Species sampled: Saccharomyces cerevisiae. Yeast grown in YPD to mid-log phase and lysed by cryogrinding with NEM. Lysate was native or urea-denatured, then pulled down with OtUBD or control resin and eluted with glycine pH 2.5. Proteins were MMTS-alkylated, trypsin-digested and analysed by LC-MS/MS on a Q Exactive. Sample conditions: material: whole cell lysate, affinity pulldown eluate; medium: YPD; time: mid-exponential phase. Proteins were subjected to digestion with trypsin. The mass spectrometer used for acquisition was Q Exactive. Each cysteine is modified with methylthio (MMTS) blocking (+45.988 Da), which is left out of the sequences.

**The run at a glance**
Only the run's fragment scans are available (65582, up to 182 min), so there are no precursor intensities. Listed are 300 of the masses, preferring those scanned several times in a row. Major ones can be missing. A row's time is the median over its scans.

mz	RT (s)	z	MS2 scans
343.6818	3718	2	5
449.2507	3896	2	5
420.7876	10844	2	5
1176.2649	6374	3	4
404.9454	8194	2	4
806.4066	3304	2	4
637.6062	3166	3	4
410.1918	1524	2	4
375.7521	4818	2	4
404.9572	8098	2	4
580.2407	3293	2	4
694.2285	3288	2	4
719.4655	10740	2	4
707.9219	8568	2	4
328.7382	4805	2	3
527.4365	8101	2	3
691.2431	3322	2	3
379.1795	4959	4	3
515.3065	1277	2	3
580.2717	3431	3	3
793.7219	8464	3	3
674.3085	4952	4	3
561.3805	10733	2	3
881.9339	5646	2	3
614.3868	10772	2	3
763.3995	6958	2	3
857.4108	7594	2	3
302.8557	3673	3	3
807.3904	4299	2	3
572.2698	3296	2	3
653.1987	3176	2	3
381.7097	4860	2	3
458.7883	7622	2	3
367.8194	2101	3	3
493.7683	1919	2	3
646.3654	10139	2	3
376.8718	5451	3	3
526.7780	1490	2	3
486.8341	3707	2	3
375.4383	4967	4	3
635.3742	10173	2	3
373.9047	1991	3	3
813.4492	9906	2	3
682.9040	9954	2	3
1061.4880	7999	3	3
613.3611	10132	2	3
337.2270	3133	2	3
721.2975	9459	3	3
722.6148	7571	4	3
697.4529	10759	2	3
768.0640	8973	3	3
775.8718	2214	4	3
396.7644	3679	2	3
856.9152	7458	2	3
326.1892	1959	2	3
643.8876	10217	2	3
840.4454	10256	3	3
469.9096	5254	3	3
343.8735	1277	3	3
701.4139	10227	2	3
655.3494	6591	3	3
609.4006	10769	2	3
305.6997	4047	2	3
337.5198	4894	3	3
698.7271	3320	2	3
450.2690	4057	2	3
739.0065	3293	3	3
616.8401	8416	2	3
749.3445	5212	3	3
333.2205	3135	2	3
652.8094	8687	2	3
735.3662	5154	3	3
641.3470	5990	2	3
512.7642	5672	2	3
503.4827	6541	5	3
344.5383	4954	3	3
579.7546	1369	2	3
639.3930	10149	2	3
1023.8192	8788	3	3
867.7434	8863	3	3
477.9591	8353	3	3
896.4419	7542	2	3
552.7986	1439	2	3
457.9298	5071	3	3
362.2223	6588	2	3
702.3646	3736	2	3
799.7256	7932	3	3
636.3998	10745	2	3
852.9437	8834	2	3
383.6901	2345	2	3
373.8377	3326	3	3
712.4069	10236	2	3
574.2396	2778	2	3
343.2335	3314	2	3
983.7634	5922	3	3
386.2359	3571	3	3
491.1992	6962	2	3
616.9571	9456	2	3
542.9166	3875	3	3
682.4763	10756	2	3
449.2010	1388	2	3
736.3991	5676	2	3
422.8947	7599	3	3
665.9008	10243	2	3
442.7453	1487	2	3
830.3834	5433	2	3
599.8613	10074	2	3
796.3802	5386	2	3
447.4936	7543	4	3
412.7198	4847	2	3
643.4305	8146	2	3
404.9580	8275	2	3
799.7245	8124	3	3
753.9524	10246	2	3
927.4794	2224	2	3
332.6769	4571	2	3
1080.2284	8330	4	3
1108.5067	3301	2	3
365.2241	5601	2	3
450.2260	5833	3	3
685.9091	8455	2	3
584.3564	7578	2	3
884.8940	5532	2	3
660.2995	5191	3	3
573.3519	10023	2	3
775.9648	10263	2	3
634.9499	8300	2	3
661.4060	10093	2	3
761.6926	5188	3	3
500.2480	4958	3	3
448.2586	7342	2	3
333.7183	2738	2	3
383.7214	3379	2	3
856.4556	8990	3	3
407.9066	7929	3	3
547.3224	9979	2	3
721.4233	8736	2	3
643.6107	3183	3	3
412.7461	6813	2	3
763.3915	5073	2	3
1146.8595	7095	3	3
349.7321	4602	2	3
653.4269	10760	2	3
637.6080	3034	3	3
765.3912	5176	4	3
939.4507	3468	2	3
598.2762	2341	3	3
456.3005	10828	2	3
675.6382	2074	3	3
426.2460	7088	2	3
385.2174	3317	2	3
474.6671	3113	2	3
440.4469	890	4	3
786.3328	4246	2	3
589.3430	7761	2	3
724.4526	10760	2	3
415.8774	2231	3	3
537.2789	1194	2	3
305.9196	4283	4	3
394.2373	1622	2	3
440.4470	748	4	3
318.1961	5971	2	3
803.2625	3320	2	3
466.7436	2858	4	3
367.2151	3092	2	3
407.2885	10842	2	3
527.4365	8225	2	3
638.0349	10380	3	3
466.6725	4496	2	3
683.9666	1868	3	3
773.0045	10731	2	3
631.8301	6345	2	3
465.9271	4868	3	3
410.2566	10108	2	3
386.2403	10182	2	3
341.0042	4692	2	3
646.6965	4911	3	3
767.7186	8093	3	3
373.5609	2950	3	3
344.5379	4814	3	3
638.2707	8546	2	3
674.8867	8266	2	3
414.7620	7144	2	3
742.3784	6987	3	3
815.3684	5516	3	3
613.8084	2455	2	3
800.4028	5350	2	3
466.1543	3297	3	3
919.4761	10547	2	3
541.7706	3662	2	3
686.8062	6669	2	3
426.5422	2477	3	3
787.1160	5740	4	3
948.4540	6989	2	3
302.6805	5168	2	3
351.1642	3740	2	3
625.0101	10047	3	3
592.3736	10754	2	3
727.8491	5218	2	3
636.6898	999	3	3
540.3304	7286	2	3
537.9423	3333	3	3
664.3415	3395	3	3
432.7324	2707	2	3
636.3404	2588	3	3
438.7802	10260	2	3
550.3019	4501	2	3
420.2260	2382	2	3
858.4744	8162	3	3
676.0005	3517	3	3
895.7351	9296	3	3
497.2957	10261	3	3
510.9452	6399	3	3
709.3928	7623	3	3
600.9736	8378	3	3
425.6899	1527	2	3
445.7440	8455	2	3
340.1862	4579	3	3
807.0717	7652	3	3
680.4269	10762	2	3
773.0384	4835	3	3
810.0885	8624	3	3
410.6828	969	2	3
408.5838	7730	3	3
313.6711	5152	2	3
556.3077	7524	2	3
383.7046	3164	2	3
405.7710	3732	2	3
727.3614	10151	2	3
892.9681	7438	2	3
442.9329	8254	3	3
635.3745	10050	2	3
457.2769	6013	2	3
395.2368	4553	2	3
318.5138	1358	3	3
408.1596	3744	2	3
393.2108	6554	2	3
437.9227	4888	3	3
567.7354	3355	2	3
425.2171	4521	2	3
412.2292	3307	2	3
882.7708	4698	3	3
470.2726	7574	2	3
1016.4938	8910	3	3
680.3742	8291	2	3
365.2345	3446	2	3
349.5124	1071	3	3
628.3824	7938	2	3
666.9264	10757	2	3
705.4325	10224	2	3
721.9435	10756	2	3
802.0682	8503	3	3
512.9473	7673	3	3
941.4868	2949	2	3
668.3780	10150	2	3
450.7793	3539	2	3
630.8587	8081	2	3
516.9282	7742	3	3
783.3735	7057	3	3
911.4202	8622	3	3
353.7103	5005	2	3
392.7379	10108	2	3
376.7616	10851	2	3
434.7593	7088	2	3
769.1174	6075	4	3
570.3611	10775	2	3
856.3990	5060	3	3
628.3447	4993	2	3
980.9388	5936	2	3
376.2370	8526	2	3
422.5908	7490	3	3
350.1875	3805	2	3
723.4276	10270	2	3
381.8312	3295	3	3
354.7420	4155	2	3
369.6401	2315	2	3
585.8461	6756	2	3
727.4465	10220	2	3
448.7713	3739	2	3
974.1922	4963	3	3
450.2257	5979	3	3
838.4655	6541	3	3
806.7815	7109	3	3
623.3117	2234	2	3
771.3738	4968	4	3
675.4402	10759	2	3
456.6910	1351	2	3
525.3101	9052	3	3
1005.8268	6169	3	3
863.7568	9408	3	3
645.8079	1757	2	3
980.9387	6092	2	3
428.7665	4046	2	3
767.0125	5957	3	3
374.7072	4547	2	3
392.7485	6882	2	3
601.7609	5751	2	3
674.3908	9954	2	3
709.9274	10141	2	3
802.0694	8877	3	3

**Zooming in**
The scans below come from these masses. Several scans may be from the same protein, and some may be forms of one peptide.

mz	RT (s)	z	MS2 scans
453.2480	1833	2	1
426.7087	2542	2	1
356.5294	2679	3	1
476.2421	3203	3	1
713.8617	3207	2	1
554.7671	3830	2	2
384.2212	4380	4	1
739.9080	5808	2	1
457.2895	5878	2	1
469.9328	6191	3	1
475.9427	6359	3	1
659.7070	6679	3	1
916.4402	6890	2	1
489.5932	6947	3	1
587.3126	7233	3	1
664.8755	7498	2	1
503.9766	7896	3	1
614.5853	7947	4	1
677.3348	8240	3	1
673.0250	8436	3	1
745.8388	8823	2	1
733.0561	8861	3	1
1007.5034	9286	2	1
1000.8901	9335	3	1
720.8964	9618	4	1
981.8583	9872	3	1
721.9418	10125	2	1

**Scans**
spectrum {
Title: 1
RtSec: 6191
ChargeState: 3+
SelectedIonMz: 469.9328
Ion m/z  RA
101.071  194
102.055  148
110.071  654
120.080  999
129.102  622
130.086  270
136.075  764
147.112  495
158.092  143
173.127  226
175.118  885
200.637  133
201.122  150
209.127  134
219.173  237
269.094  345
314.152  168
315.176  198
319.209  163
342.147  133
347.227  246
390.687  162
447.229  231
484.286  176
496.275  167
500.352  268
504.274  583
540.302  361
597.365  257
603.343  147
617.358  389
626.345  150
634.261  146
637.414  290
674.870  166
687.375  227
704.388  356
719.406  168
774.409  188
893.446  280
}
Peptide matches:
1. RRPFFSLSLER	99%
Ions assigned:
102.055: immonium E
120.080: immonium F
158.092: y1-NH3
175.118: y1
209.127: y3(2+)
496.275: b8(2+)
504.274: y4
540.302: b4-NH3
617.358: y5
626.345: y10(2+)
687.375: b5-NH3
704.388: b5
774.409: b6-NH3

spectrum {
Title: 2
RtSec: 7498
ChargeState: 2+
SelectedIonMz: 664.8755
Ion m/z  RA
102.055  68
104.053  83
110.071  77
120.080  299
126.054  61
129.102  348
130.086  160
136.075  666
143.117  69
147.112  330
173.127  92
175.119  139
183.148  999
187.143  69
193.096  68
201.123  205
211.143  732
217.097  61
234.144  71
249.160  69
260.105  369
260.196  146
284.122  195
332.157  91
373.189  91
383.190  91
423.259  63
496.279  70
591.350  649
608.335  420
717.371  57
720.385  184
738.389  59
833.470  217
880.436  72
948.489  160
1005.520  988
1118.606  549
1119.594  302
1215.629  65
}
Peptide matches:
1. LPLGDIEPAYLK	99%
Ions assigned:
102.055: immonium E
129.102: y1-H2O
130.086: y1-NH3
136.075: immonium Y
147.112: y1
183.148: a2
211.143: b2
260.196: y2
332.157: PAY internal
383.190: PLGD internal
423.259: y3
496.279: b5
591.350: y5
608.335: y11(2+)
720.385: y6
738.389: b7
833.470: y7
948.489: y8
1005.520: y9
1118.606: y10

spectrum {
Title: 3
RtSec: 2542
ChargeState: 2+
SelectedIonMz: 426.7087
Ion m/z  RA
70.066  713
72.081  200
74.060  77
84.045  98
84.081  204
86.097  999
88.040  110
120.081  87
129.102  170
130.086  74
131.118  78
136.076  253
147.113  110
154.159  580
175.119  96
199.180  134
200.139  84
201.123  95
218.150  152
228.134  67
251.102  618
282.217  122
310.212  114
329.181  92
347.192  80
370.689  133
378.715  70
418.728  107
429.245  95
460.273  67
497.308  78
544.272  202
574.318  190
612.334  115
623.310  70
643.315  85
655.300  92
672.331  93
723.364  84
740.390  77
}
Peptide matches:
1. DYNIEAK	99%
Ions assigned:
84.045: immonium E-H2O
84.081: immonium K-NH3
86.097: immonium L/I
88.040: a1
129.102: y1-H2O
130.086: y1-NH3
136.076: immonium Y
147.113: y1
200.139: y2-H2O
201.123: y2-NH3
218.150: y2
228.134: NI internal
251.102: a2
329.181: y3-H2O
347.192: y3
460.273: y4
574.318: y5

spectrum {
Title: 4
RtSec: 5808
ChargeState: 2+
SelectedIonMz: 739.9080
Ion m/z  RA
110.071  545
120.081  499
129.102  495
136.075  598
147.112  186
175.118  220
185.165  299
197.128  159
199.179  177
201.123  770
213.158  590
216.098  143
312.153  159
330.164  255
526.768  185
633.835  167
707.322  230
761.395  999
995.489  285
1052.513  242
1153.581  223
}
Peptide matches:
1. VLLTGPHPEFNVR	99%
Ions assigned:
110.071: immonium H
120.081: immonium F
175.118: y1
185.165: a2
213.158: b2
526.768: y9(2+)
633.835: y11(2+)
761.395: y6
995.489: y8
1052.513: y9
1153.581: y10

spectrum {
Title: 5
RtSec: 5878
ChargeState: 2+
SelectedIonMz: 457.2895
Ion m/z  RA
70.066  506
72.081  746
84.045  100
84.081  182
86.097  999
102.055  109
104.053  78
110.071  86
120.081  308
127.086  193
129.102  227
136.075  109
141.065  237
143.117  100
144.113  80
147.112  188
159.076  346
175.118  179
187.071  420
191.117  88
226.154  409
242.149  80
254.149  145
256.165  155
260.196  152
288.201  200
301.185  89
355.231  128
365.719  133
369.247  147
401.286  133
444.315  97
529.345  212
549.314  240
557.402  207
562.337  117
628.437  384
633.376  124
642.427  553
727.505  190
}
Peptide matches:
1. GEVALAIIK	99%
Ions assigned:
72.081: immonium V
84.045: immonium E-H2O
84.081: immonium K-NH3
86.097: immonium L/I
102.055: immonium E
129.102: y1-H2O
147.112: y1
159.076: a2
187.071: b2
256.165: ALA internal
260.196: y2
355.231: VALA internal
369.247: ALAI internal
444.315: y4
557.402: y5
628.437: y6
727.505: y7

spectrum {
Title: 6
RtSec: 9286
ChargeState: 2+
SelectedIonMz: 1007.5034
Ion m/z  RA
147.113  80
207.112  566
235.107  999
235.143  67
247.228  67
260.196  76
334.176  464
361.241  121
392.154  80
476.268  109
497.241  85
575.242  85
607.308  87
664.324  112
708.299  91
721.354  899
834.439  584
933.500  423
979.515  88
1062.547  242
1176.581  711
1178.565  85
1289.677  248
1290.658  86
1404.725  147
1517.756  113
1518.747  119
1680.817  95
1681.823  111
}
Peptide matches:
1. SFVYNNLNEVLGGMDTIK	99%
Ions assigned:
147.113: y1
207.112: a2
235.107: b2
260.196: y2
334.176: b3
361.241: y3
392.154: YNN internal
476.268: y4
497.241: b4
607.308: y5
664.324: y6
708.299: b6-NH3
721.354: y7
834.439: y8
933.500: y9
1062.547: y10
1176.581: y11
1289.677: y12
1517.756: y14
1518.747: y14 iso1
1680.817: y15
1681.823: y15 iso1

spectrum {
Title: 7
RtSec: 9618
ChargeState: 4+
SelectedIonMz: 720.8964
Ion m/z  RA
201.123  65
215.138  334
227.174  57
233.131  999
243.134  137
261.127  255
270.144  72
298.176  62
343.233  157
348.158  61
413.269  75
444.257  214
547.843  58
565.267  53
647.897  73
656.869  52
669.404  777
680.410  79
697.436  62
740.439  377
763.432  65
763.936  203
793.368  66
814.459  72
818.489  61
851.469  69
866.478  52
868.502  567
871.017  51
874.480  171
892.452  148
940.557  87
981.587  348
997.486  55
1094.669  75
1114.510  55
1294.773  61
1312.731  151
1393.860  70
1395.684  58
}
Peptide matches:
1. M[+15.9949]ISSLFDSGKYEIVSLLLQAPKPTAR	90%
Ions assigned:
201.123: IS internal
215.138: EI-CO internal
227.174: LL internal
233.131: a2
243.134: EI internal
261.127: b2
270.144: PTA internal
348.158: b3
444.257: y4
547.843: y10(2+)
647.897: y12(2+)
669.404: y6
697.436: y13(2+)
740.439: y7
818.489: y15(2+)
851.469: y8-NH3
868.502: y8
981.587: y9
1094.669: y10
1294.773: y12
1393.860: y13

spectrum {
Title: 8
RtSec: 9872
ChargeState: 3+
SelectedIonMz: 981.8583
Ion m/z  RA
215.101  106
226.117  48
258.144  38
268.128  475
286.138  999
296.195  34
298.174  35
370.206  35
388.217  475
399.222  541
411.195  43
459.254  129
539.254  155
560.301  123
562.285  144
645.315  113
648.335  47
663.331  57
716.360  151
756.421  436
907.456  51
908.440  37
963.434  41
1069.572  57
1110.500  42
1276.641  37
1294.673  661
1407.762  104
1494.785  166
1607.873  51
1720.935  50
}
Peptide matches:
1. [+42.0106]-ATALYTANDFILISLPQNAQPVTAPGSK	99%
Ions assigned:
215.101: b2
226.117: PQ internal
258.144: a3
268.128: b3-H2O
286.138: b3
298.174: SLP internal
370.206: y4-H2O
388.217: y4
399.222: b4
411.195: PQNA internal
459.254: y5
539.254: PQNAQ internal
560.301: y6
562.285: b5
645.315: b6-H2O
663.331: b6
716.360: b7-H2O
756.421: y8
963.434: b9
1110.500: b10
1294.673: y13
1407.762: y14
1494.785: y15
1607.873: y16

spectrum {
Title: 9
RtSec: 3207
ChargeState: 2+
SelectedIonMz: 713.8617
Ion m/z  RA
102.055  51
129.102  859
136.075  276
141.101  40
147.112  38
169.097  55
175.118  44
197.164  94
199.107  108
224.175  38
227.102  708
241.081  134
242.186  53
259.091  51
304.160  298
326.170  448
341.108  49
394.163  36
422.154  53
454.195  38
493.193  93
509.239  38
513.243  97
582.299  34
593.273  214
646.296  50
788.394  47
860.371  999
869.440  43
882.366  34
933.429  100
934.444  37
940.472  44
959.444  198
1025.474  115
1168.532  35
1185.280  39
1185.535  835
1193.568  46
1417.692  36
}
Peptide matches:
1. KIPEVPQTDDER	90%
Ions assigned:
102.055: immonium E
175.118: y1
199.107: PE-CO internal
224.175: b2-H2O
227.102: PE internal
242.186: b2
304.160: y2
326.170: PEV internal
593.273: y10(2+)
860.371: y7
959.444: y8
1185.535: y10

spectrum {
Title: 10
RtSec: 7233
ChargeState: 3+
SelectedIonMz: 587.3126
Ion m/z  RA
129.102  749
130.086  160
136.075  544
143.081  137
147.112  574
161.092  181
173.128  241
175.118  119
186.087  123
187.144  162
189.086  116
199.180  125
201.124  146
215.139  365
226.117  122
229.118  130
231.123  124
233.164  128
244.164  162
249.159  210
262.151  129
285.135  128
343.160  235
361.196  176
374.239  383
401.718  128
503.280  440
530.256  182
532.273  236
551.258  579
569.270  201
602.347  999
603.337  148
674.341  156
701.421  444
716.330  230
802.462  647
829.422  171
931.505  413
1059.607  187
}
Peptide matches:
1. STDKHFLETVVENLK	99%
Ions assigned:
129.102: y1-H2O
130.086: y1-NH3
147.112: y1
161.092: a2
173.128: TV-CO internal
189.086: b2
201.124: TV internal
229.118: VE internal
285.135: b5(2+)
343.160: VEN internal
374.239: y3
503.280: y4
530.256: b9(2+)
551.258: b5-H2O
569.270: b5
602.347: y5
701.421: y6
716.330: b6
802.462: y7
829.422: b7
931.505: y8

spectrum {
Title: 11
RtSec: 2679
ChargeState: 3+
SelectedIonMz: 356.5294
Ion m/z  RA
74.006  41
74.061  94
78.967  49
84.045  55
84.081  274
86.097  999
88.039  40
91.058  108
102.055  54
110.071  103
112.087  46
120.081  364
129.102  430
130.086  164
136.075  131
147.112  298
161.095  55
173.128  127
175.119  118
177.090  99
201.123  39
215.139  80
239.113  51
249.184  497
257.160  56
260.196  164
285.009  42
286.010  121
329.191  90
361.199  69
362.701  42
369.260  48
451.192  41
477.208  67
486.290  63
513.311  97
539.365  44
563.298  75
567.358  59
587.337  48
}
Peptide matches:
1. LETHTPEIK	99%
Ions assigned:
74.061: y1(2+)
84.045: immonium E-H2O
84.081: immonium K-NH3
86.097: immonium L/I
102.055: immonium E
110.071: immonium H
129.102: y1-H2O
130.086: y1-NH3
147.112: y1
215.139: a2
260.196: y2
362.701: y6(2+)
486.290: y4
587.337: y5

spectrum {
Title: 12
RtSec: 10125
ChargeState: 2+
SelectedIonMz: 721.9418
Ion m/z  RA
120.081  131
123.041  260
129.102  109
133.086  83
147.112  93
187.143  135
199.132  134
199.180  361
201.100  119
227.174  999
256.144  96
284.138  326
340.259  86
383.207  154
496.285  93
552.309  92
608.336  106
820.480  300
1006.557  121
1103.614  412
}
Peptide matches:
1. ILLPWVLAAATFK	99%
Ions assigned:
120.081: immonium F
129.102: y1-H2O
147.112: y1
199.180: a2
227.174: b2
256.144: PW-CO internal
284.138: PW internal
340.259: b3
383.207: PWV internal
496.285: LPWV internal
552.309: y10(2+)
608.336: y6
820.480: y8
1006.557: y9
1103.614: y10

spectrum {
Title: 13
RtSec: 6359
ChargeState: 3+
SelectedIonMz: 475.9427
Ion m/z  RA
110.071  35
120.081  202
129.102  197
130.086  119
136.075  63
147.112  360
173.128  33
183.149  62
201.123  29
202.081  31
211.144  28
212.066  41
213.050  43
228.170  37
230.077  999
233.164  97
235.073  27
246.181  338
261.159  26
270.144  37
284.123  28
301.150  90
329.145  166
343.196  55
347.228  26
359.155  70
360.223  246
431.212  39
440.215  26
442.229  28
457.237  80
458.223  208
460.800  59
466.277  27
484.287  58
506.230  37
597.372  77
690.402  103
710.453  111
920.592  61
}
Peptide matches:
1. M[+15.9949]SSLAPIILHTVK	99%
Ions assigned:
110.071: immonium H
129.102: y1-H2O
130.086: y1-NH3
147.112: y1
228.170: y2-H2O
235.073: b2
246.181: y2
347.228: y3
442.229: b5-CH4SO
460.800: y8(2+)
466.277: y4-H2O
484.287: y4
506.230: b5
597.372: y5
710.453: y6
920.592: y8

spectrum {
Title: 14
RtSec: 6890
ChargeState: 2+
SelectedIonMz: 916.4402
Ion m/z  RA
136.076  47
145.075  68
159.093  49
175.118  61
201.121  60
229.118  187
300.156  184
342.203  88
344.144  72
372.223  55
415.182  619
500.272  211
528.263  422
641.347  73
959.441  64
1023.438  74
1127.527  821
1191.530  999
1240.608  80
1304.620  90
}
Peptide matches:
1. ADLDILPAGDM[+15.9949]TEIGER	90%
Ions assigned:
175.118: y1
201.121: DL-CO internal
229.118: DL internal
300.156: b3
342.203: LDI internal
344.144: DLD internal
415.182: b4
500.272: a5
528.263: b5
641.347: b6
959.441: y9-CH4SO
1023.438: y9
1127.527: y11-CH4SO
1191.530: y11
1240.608: y12-CH4SO
1304.620: y12

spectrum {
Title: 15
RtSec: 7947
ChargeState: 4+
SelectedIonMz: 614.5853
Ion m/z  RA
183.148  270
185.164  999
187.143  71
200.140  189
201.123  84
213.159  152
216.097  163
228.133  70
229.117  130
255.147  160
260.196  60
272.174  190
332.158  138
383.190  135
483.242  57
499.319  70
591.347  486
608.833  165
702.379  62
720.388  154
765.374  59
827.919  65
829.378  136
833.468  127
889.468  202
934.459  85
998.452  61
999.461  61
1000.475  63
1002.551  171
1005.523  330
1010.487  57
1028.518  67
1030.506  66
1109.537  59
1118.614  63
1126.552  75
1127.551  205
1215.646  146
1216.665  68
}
Against scan 2, the neutral mass is about 1126.58 Da heavier. Shared peaks include that scan's y2, y5, y6, y7, y9 and y10.
Peptide matches:
1. LVNTGFEHTKLPLGDIEPAYLK	90%
Ions assigned:
185.164: a2
201.123: DI-CO internal
213.159: b2
216.097: NT internal
229.117: DI internal
260.196: y2
332.158: PAY internal
383.190: PLGD internal
591.347: y5
702.379: y6-H2O
720.388: y6
833.468: y7
1005.523: y9
1118.614: y10
1215.646: y11

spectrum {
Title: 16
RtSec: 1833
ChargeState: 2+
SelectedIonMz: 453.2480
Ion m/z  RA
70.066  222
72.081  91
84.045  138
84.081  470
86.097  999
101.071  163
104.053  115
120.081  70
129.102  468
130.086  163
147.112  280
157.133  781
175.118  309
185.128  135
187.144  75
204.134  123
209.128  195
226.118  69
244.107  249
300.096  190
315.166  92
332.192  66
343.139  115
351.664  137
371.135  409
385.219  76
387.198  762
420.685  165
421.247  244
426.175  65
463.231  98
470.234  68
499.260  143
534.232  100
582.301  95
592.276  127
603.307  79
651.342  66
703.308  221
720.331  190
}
Peptide matches:
1. RLDNM[+15.9949]LK	55%
2. another sequence or form	45%
Ions assigned:
84.081: immonium K-NH3
86.097: immonium L/I
104.053: immonium M
129.102: y1-H2O
130.086: y1-NH3
147.112: y1
385.219: b3
421.247: p-CH4SO(2+)
499.260: b4
582.301: b5-CH4SO
Further peaks fit a co-eluting peptide: AIQEMQGK, 2+, precursor 452.73. Ions: b2 185.128, y2 204.134, y3 332.192, y4 463.231, y5 592.276, y6 720.331

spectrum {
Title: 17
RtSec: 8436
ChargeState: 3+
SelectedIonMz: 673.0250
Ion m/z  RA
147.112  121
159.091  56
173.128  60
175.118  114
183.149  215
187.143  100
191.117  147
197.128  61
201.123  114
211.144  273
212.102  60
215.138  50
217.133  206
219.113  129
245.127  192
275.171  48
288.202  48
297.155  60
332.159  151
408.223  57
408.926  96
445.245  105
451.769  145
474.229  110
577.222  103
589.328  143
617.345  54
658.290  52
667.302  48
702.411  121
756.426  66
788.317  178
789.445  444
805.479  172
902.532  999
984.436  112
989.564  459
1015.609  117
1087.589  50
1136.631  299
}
Peptide matches:
1. FAENDPNLTLLSINSLQK	99%
Ions assigned:
147.112: y1
173.128: LS-CO internal
187.143: LT-CO internal
191.117: a2
197.128: LT-H2O internal
201.123: LS internal
212.102: PN internal
215.138: LT internal
219.113: b2
275.171: y2
451.769: y8(2+)
577.222: b5
589.328: y5
702.411: y6
788.317: b7
789.445: y7
902.532: y8
984.436: b9-H2O
1015.609: y9

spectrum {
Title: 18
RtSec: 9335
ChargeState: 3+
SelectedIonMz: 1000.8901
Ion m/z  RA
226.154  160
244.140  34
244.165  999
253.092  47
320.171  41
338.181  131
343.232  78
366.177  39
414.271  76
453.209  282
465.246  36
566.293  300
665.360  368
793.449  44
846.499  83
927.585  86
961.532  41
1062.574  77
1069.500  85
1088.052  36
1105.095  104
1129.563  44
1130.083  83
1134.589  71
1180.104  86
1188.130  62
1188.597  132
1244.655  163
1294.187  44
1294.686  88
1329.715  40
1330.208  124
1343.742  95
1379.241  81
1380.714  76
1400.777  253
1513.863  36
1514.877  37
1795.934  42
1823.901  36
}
Peptide matches:
1. SLHDIVKPEDFVLNSEHLTTVLVAVPK	90%
Ions assigned:
226.154: y2-H2O
244.165: y2
253.092: HD internal
320.171: b3-H2O
338.181: b3
343.232: y3
366.177: LHD internal
414.271: y4
453.209: b4
465.246: HDIV internal
566.293: b5
665.360: b6
793.449: b7
927.585: y9
1088.052: b19(2+)
1129.563: b20-H2O(2+)
1134.589: b10
1244.655: b22(2+)
1294.187: b23(2+)
1294.686: b23(2+) iso1
1329.715: b24(2+)
1379.241: b25(2+)
1380.714: b12
1400.777: y25(2+)
1823.901: b16

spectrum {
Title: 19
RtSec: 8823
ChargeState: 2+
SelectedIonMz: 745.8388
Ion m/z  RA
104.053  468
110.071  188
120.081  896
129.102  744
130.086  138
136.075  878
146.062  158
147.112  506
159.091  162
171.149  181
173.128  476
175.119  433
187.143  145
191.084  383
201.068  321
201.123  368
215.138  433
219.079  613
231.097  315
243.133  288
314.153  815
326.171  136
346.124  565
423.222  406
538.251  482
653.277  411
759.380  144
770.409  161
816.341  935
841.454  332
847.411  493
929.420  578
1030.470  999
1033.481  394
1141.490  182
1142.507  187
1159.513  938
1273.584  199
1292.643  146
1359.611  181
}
Peptide matches:
1. MSIETLYDDFEK	99%
Ions assigned:
104.053: immonium M
120.081: immonium F
129.102: y1-H2O
130.086: y1-NH3
136.075: immonium Y
147.112: y1
173.128: SI-CO internal
187.143: TL-CO internal
191.084: a2
201.068: b2-H2O
201.123: SI internal
215.138: TL internal
219.079: b2
231.097: ET internal
243.133: IE internal
314.153: b3-H2O
423.222: y3
538.251: y4
653.277: y5
816.341: y6
929.420: y7
1030.470: y8
1141.490: y9-H2O
1159.513: y9

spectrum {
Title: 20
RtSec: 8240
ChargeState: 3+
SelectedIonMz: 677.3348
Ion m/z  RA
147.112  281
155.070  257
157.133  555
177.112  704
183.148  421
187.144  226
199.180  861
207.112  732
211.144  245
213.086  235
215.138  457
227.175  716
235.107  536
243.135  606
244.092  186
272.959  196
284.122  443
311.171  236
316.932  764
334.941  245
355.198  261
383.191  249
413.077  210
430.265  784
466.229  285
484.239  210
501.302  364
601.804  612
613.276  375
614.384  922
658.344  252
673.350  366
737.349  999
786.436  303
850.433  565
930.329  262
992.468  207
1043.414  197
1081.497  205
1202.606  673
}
Compared with scan 6, this peptide measures about 15.99 Da heavier. Recurring here: that scan's b2 and y1. Moved by the same mass: scan 6's y7 to 737.349, y8 to 850.433.
Peptide matches:
1. SFVYNNLNEVLGGM[+15.9949]DTIK	90%
Ions assigned:
147.112: y1
207.112: a2
235.107: b2
673.350: y7-CH4SO
737.349: y7
786.436: y8-CH4SO
850.433: y8
1081.497: b9

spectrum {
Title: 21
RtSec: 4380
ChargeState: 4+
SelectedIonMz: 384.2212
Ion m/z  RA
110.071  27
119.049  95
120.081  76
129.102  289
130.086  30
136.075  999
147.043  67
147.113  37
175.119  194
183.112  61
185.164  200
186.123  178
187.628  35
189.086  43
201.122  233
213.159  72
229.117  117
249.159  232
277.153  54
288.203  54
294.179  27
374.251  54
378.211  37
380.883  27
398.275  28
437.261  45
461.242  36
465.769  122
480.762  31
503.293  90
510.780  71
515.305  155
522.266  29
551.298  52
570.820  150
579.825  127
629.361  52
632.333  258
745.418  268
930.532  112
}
Peptide matches:
1. YLVEVGKIEEAKR	99%
Ions assigned:
136.075: immonium Y
175.119: y1
185.164: LV-CO internal
186.123: GK internal
187.628: y3(2+)
201.122: VE-CO internal
213.159: LV internal
229.117: VE internal
249.159: a2
277.153: b2
374.251: y3
398.275: VGKI internal
437.261: y7(2+)
465.769: y8(2+)
503.293: y4
515.305: y9(2+)
570.820: y10-H2O(2+)
579.825: y10(2+)
629.361: y11(2+)
632.333: y5
745.418: y6
930.532: y8

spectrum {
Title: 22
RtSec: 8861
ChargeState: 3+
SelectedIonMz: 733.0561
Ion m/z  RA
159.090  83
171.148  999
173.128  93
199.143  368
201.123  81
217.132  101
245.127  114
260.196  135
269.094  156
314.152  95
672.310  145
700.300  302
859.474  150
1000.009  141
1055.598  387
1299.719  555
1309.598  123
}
Peptide matches:
1. VVFNTEAHPFPVLDEEILK	90%
Ions assigned:
171.148: a2
199.143: b2
217.132: PF-CO internal
245.127: PF internal
260.196: y2
859.474: y7
1000.009: y17(2+)
1055.598: y9
1299.719: y11

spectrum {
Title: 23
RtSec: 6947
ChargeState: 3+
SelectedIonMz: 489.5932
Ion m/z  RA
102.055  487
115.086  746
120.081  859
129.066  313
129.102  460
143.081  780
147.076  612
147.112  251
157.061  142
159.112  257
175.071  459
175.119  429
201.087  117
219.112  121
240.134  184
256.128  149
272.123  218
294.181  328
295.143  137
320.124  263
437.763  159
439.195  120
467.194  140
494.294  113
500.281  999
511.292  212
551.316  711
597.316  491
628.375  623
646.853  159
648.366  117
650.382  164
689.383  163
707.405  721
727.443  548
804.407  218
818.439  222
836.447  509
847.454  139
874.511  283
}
Peptide matches:
1. SSVGDFFVKPLDR	99%
Ions assigned:
120.081: immonium F
147.076: a2
157.061: b2-H2O
175.071: b2
175.119: y1
256.128: b3-H2O
272.123: VGD internal
295.143: FF internal
320.124: GDF internal
437.763: y7(2+)
467.194: GDFF internal
500.281: y4
511.292: y8(2+)
597.316: y10(2+)
628.375: y5
646.853: y11(2+)
727.443: y6
874.511: y7

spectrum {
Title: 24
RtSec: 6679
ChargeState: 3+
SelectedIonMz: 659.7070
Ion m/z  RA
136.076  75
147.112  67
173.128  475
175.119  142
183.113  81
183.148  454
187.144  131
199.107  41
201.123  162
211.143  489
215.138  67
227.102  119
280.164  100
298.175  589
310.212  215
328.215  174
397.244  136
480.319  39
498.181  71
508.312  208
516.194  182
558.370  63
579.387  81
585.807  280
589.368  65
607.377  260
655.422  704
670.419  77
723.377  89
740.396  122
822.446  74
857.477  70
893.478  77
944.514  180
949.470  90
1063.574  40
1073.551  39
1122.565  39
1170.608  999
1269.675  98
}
Peptide matches:
1. SIPLSPIVPESSDPAALKR	99%
Ions assigned:
173.128: a2
175.119: y1
183.113: b2-H2O
183.148: IP-CO internal
199.107: PE-CO internal
201.123: b2
211.143: IP internal
227.102: PE internal
280.164: b3-H2O
298.175: b3
310.212: PIV internal
328.215: y6(2+)
397.244: SPIV internal
508.312: PLSPI internal
516.194: PESSD internal
558.370: y5
585.807: y11(2+)
607.377: PLSPIV internal
655.422: y6
857.477: y8
893.478: b18-NH3(2+)
944.514: y9
1073.551: y10
1170.608: y11
1269.675: y12

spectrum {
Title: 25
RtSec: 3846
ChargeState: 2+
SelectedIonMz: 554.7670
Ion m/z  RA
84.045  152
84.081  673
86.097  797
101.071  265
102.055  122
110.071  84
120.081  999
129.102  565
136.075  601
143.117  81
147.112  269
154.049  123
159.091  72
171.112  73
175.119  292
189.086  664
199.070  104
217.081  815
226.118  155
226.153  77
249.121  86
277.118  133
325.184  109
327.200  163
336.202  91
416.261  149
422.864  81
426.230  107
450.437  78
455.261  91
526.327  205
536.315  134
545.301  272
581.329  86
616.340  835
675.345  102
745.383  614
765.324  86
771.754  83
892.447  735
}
Peptide matches:
1. SEFEAEIQR	99%
Ions assigned:
84.045: immonium E-H2O
86.097: immonium L/I
101.071: immonium Q
102.055: immonium E
120.081: immonium F
175.119: y1
189.086: a2
199.070: b2-H2O
217.081: b2
249.121: EF-CO internal
277.118: EF internal
416.261: y3
545.301: y4
616.340: y5
745.383: y6
892.447: y7

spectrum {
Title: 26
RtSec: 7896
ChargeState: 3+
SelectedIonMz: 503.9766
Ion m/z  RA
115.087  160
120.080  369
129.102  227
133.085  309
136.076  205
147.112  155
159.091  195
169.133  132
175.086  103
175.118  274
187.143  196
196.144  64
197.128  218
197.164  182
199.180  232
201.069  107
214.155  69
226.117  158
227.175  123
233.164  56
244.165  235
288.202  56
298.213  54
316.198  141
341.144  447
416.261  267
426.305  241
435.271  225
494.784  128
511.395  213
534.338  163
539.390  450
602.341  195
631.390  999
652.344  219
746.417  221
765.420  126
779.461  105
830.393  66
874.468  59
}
Peptide matches:
1. KLAIIPQDPVLFR	98%
Ions assigned:
120.080: immonium F
175.118: y1
298.213: LAI internal
316.198: y5(2+)
341.144: PQD internal
426.305: b4
435.271: y3
511.395: a5
534.338: y4
539.390: b5
631.390: y5
746.417: y6
874.468: y7

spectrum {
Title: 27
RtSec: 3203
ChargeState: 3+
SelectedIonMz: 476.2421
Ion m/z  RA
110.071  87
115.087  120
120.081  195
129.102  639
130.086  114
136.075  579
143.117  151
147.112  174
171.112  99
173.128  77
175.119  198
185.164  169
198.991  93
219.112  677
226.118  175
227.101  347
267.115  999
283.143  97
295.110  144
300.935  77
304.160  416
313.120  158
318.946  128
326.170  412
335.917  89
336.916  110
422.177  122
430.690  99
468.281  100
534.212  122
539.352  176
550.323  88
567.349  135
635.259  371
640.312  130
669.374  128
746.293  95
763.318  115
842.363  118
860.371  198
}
Same neutral mass as scan 9, in a different charge state and at about the same time. Recurring here: scan 9's y1, y2 and y7.
Peptide matches:
1. KIPEVPQTDDER	99%
Ions assigned:
175.119: y1
304.160: y2
326.170: PEV internal
422.177: y7-NH3(2+)
430.690: y7(2+)
468.281: b4
534.212: y4
539.352: a5
550.323: b5-NH3
567.349: b5
635.259: y5
746.293: y6-NH3
763.318: y6
842.363: y7-H2O
860.371: y7

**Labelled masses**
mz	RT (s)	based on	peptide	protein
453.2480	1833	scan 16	RLDNM[+15.9949]LK (uncertain)	YOR1, if the peptide is right
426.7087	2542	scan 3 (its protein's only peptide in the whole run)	DYNIEAK	LRO1 (rests on one peptide)
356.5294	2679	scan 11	LETHTPEIK	APL6
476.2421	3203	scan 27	KIPEVPQTDDER	YOR1
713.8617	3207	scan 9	KIPEVPQTDDER	YOR1
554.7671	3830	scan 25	SEFEAEIQR	MNS1
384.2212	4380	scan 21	YLVEVGKIEEAKR	HXT5 (or a close relative)
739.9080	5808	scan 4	VLLTGPHPEFNVR	BPL1
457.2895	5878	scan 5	GEVALAIIK	APL6
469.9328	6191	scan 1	RRPFFSLSLER	MNS1
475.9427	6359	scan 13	M[+15.9949]SSLAPIILHTVK	APL6
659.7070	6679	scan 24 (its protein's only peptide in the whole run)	SIPLSPIVPESSDPAALKR	GCN4 (rests on one peptide)
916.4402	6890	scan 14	ADLDILPAGDM[+15.9949]TEIGER	YOR1
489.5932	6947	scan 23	SSVGDFFVKPLDR	MNS1
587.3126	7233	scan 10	STDKHFLETVVENLK	BPL1
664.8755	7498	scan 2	LPLGDIEPAYLK	BPL1
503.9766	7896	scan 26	KLAIIPQDPVLFR	YOR1
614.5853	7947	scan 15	LVNTGFEHTKLPLGDIEPAYLK	BPL1
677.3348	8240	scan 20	SFVYNNLNEVLGGM[+15.9949]DTIK	YOR1
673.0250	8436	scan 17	FAENDPNLTLLSINSLQK	APL6
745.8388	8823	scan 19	MSIETLYDDFEK	YOR1
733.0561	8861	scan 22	VVFNTEAHPFPVLDEEILK	MNS1
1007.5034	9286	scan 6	SFVYNNLNEVLGGMDTIK	YOR1
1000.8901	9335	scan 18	SLHDIVKPEDFVLNSEHLTTVLVAVPK	VMA5
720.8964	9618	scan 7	M[+15.9949]ISSLFDSGKYEIVSLLLQAPKPTAR	APL6
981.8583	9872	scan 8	[+42.0106]-ATALYTANDFILISLPQNAQPVTAPGSK	VMA5
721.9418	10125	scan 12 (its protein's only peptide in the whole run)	ILLPWVLAAATFK	MIC27 (rests on one peptide)

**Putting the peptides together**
- Scans 1, 22, 23 and 25: 4 peptides of Endoplasmic reticulum mannosyl-oligosaccharide 1,2-alpha-mannosidase (MNS1, P32906). These scans cover residues 103-111, 361-371, 416-428 and 521-539 of its 549 residues.
- Scans 2, 4, 10 and 15: 4 peptides of Biotin--protein ligase (BPL1, P48445). These scans cover residues 209-221, 226-240 and 508-529 of its 690 residues.
- Scans 5, 7, 11, 13 and 17: 5 peptides of AP-3 complex subunit beta (APL6, P46682). These scans cover residues 108-125, 147-159, 171-179, 613-638 and 648-656 of its 809 residues.
- Scans 6, 9, 14, 19, 20, 26 and 27: 5 peptides of Oligomycin resistance ATP-dependent permease YOR1 (YOR1, P53049). These scans cover residues 94-105, 148-159, 690-706, 1068-1085 and 1289-1301 of its 1477 residues. Scan 16 may belong here too.
- Scans 8 and 18: 2 peptides of V-type proton ATPase subunit C (VMA5, P31412). These scans cover residues 2-29 and 174-200 of its 392 residues.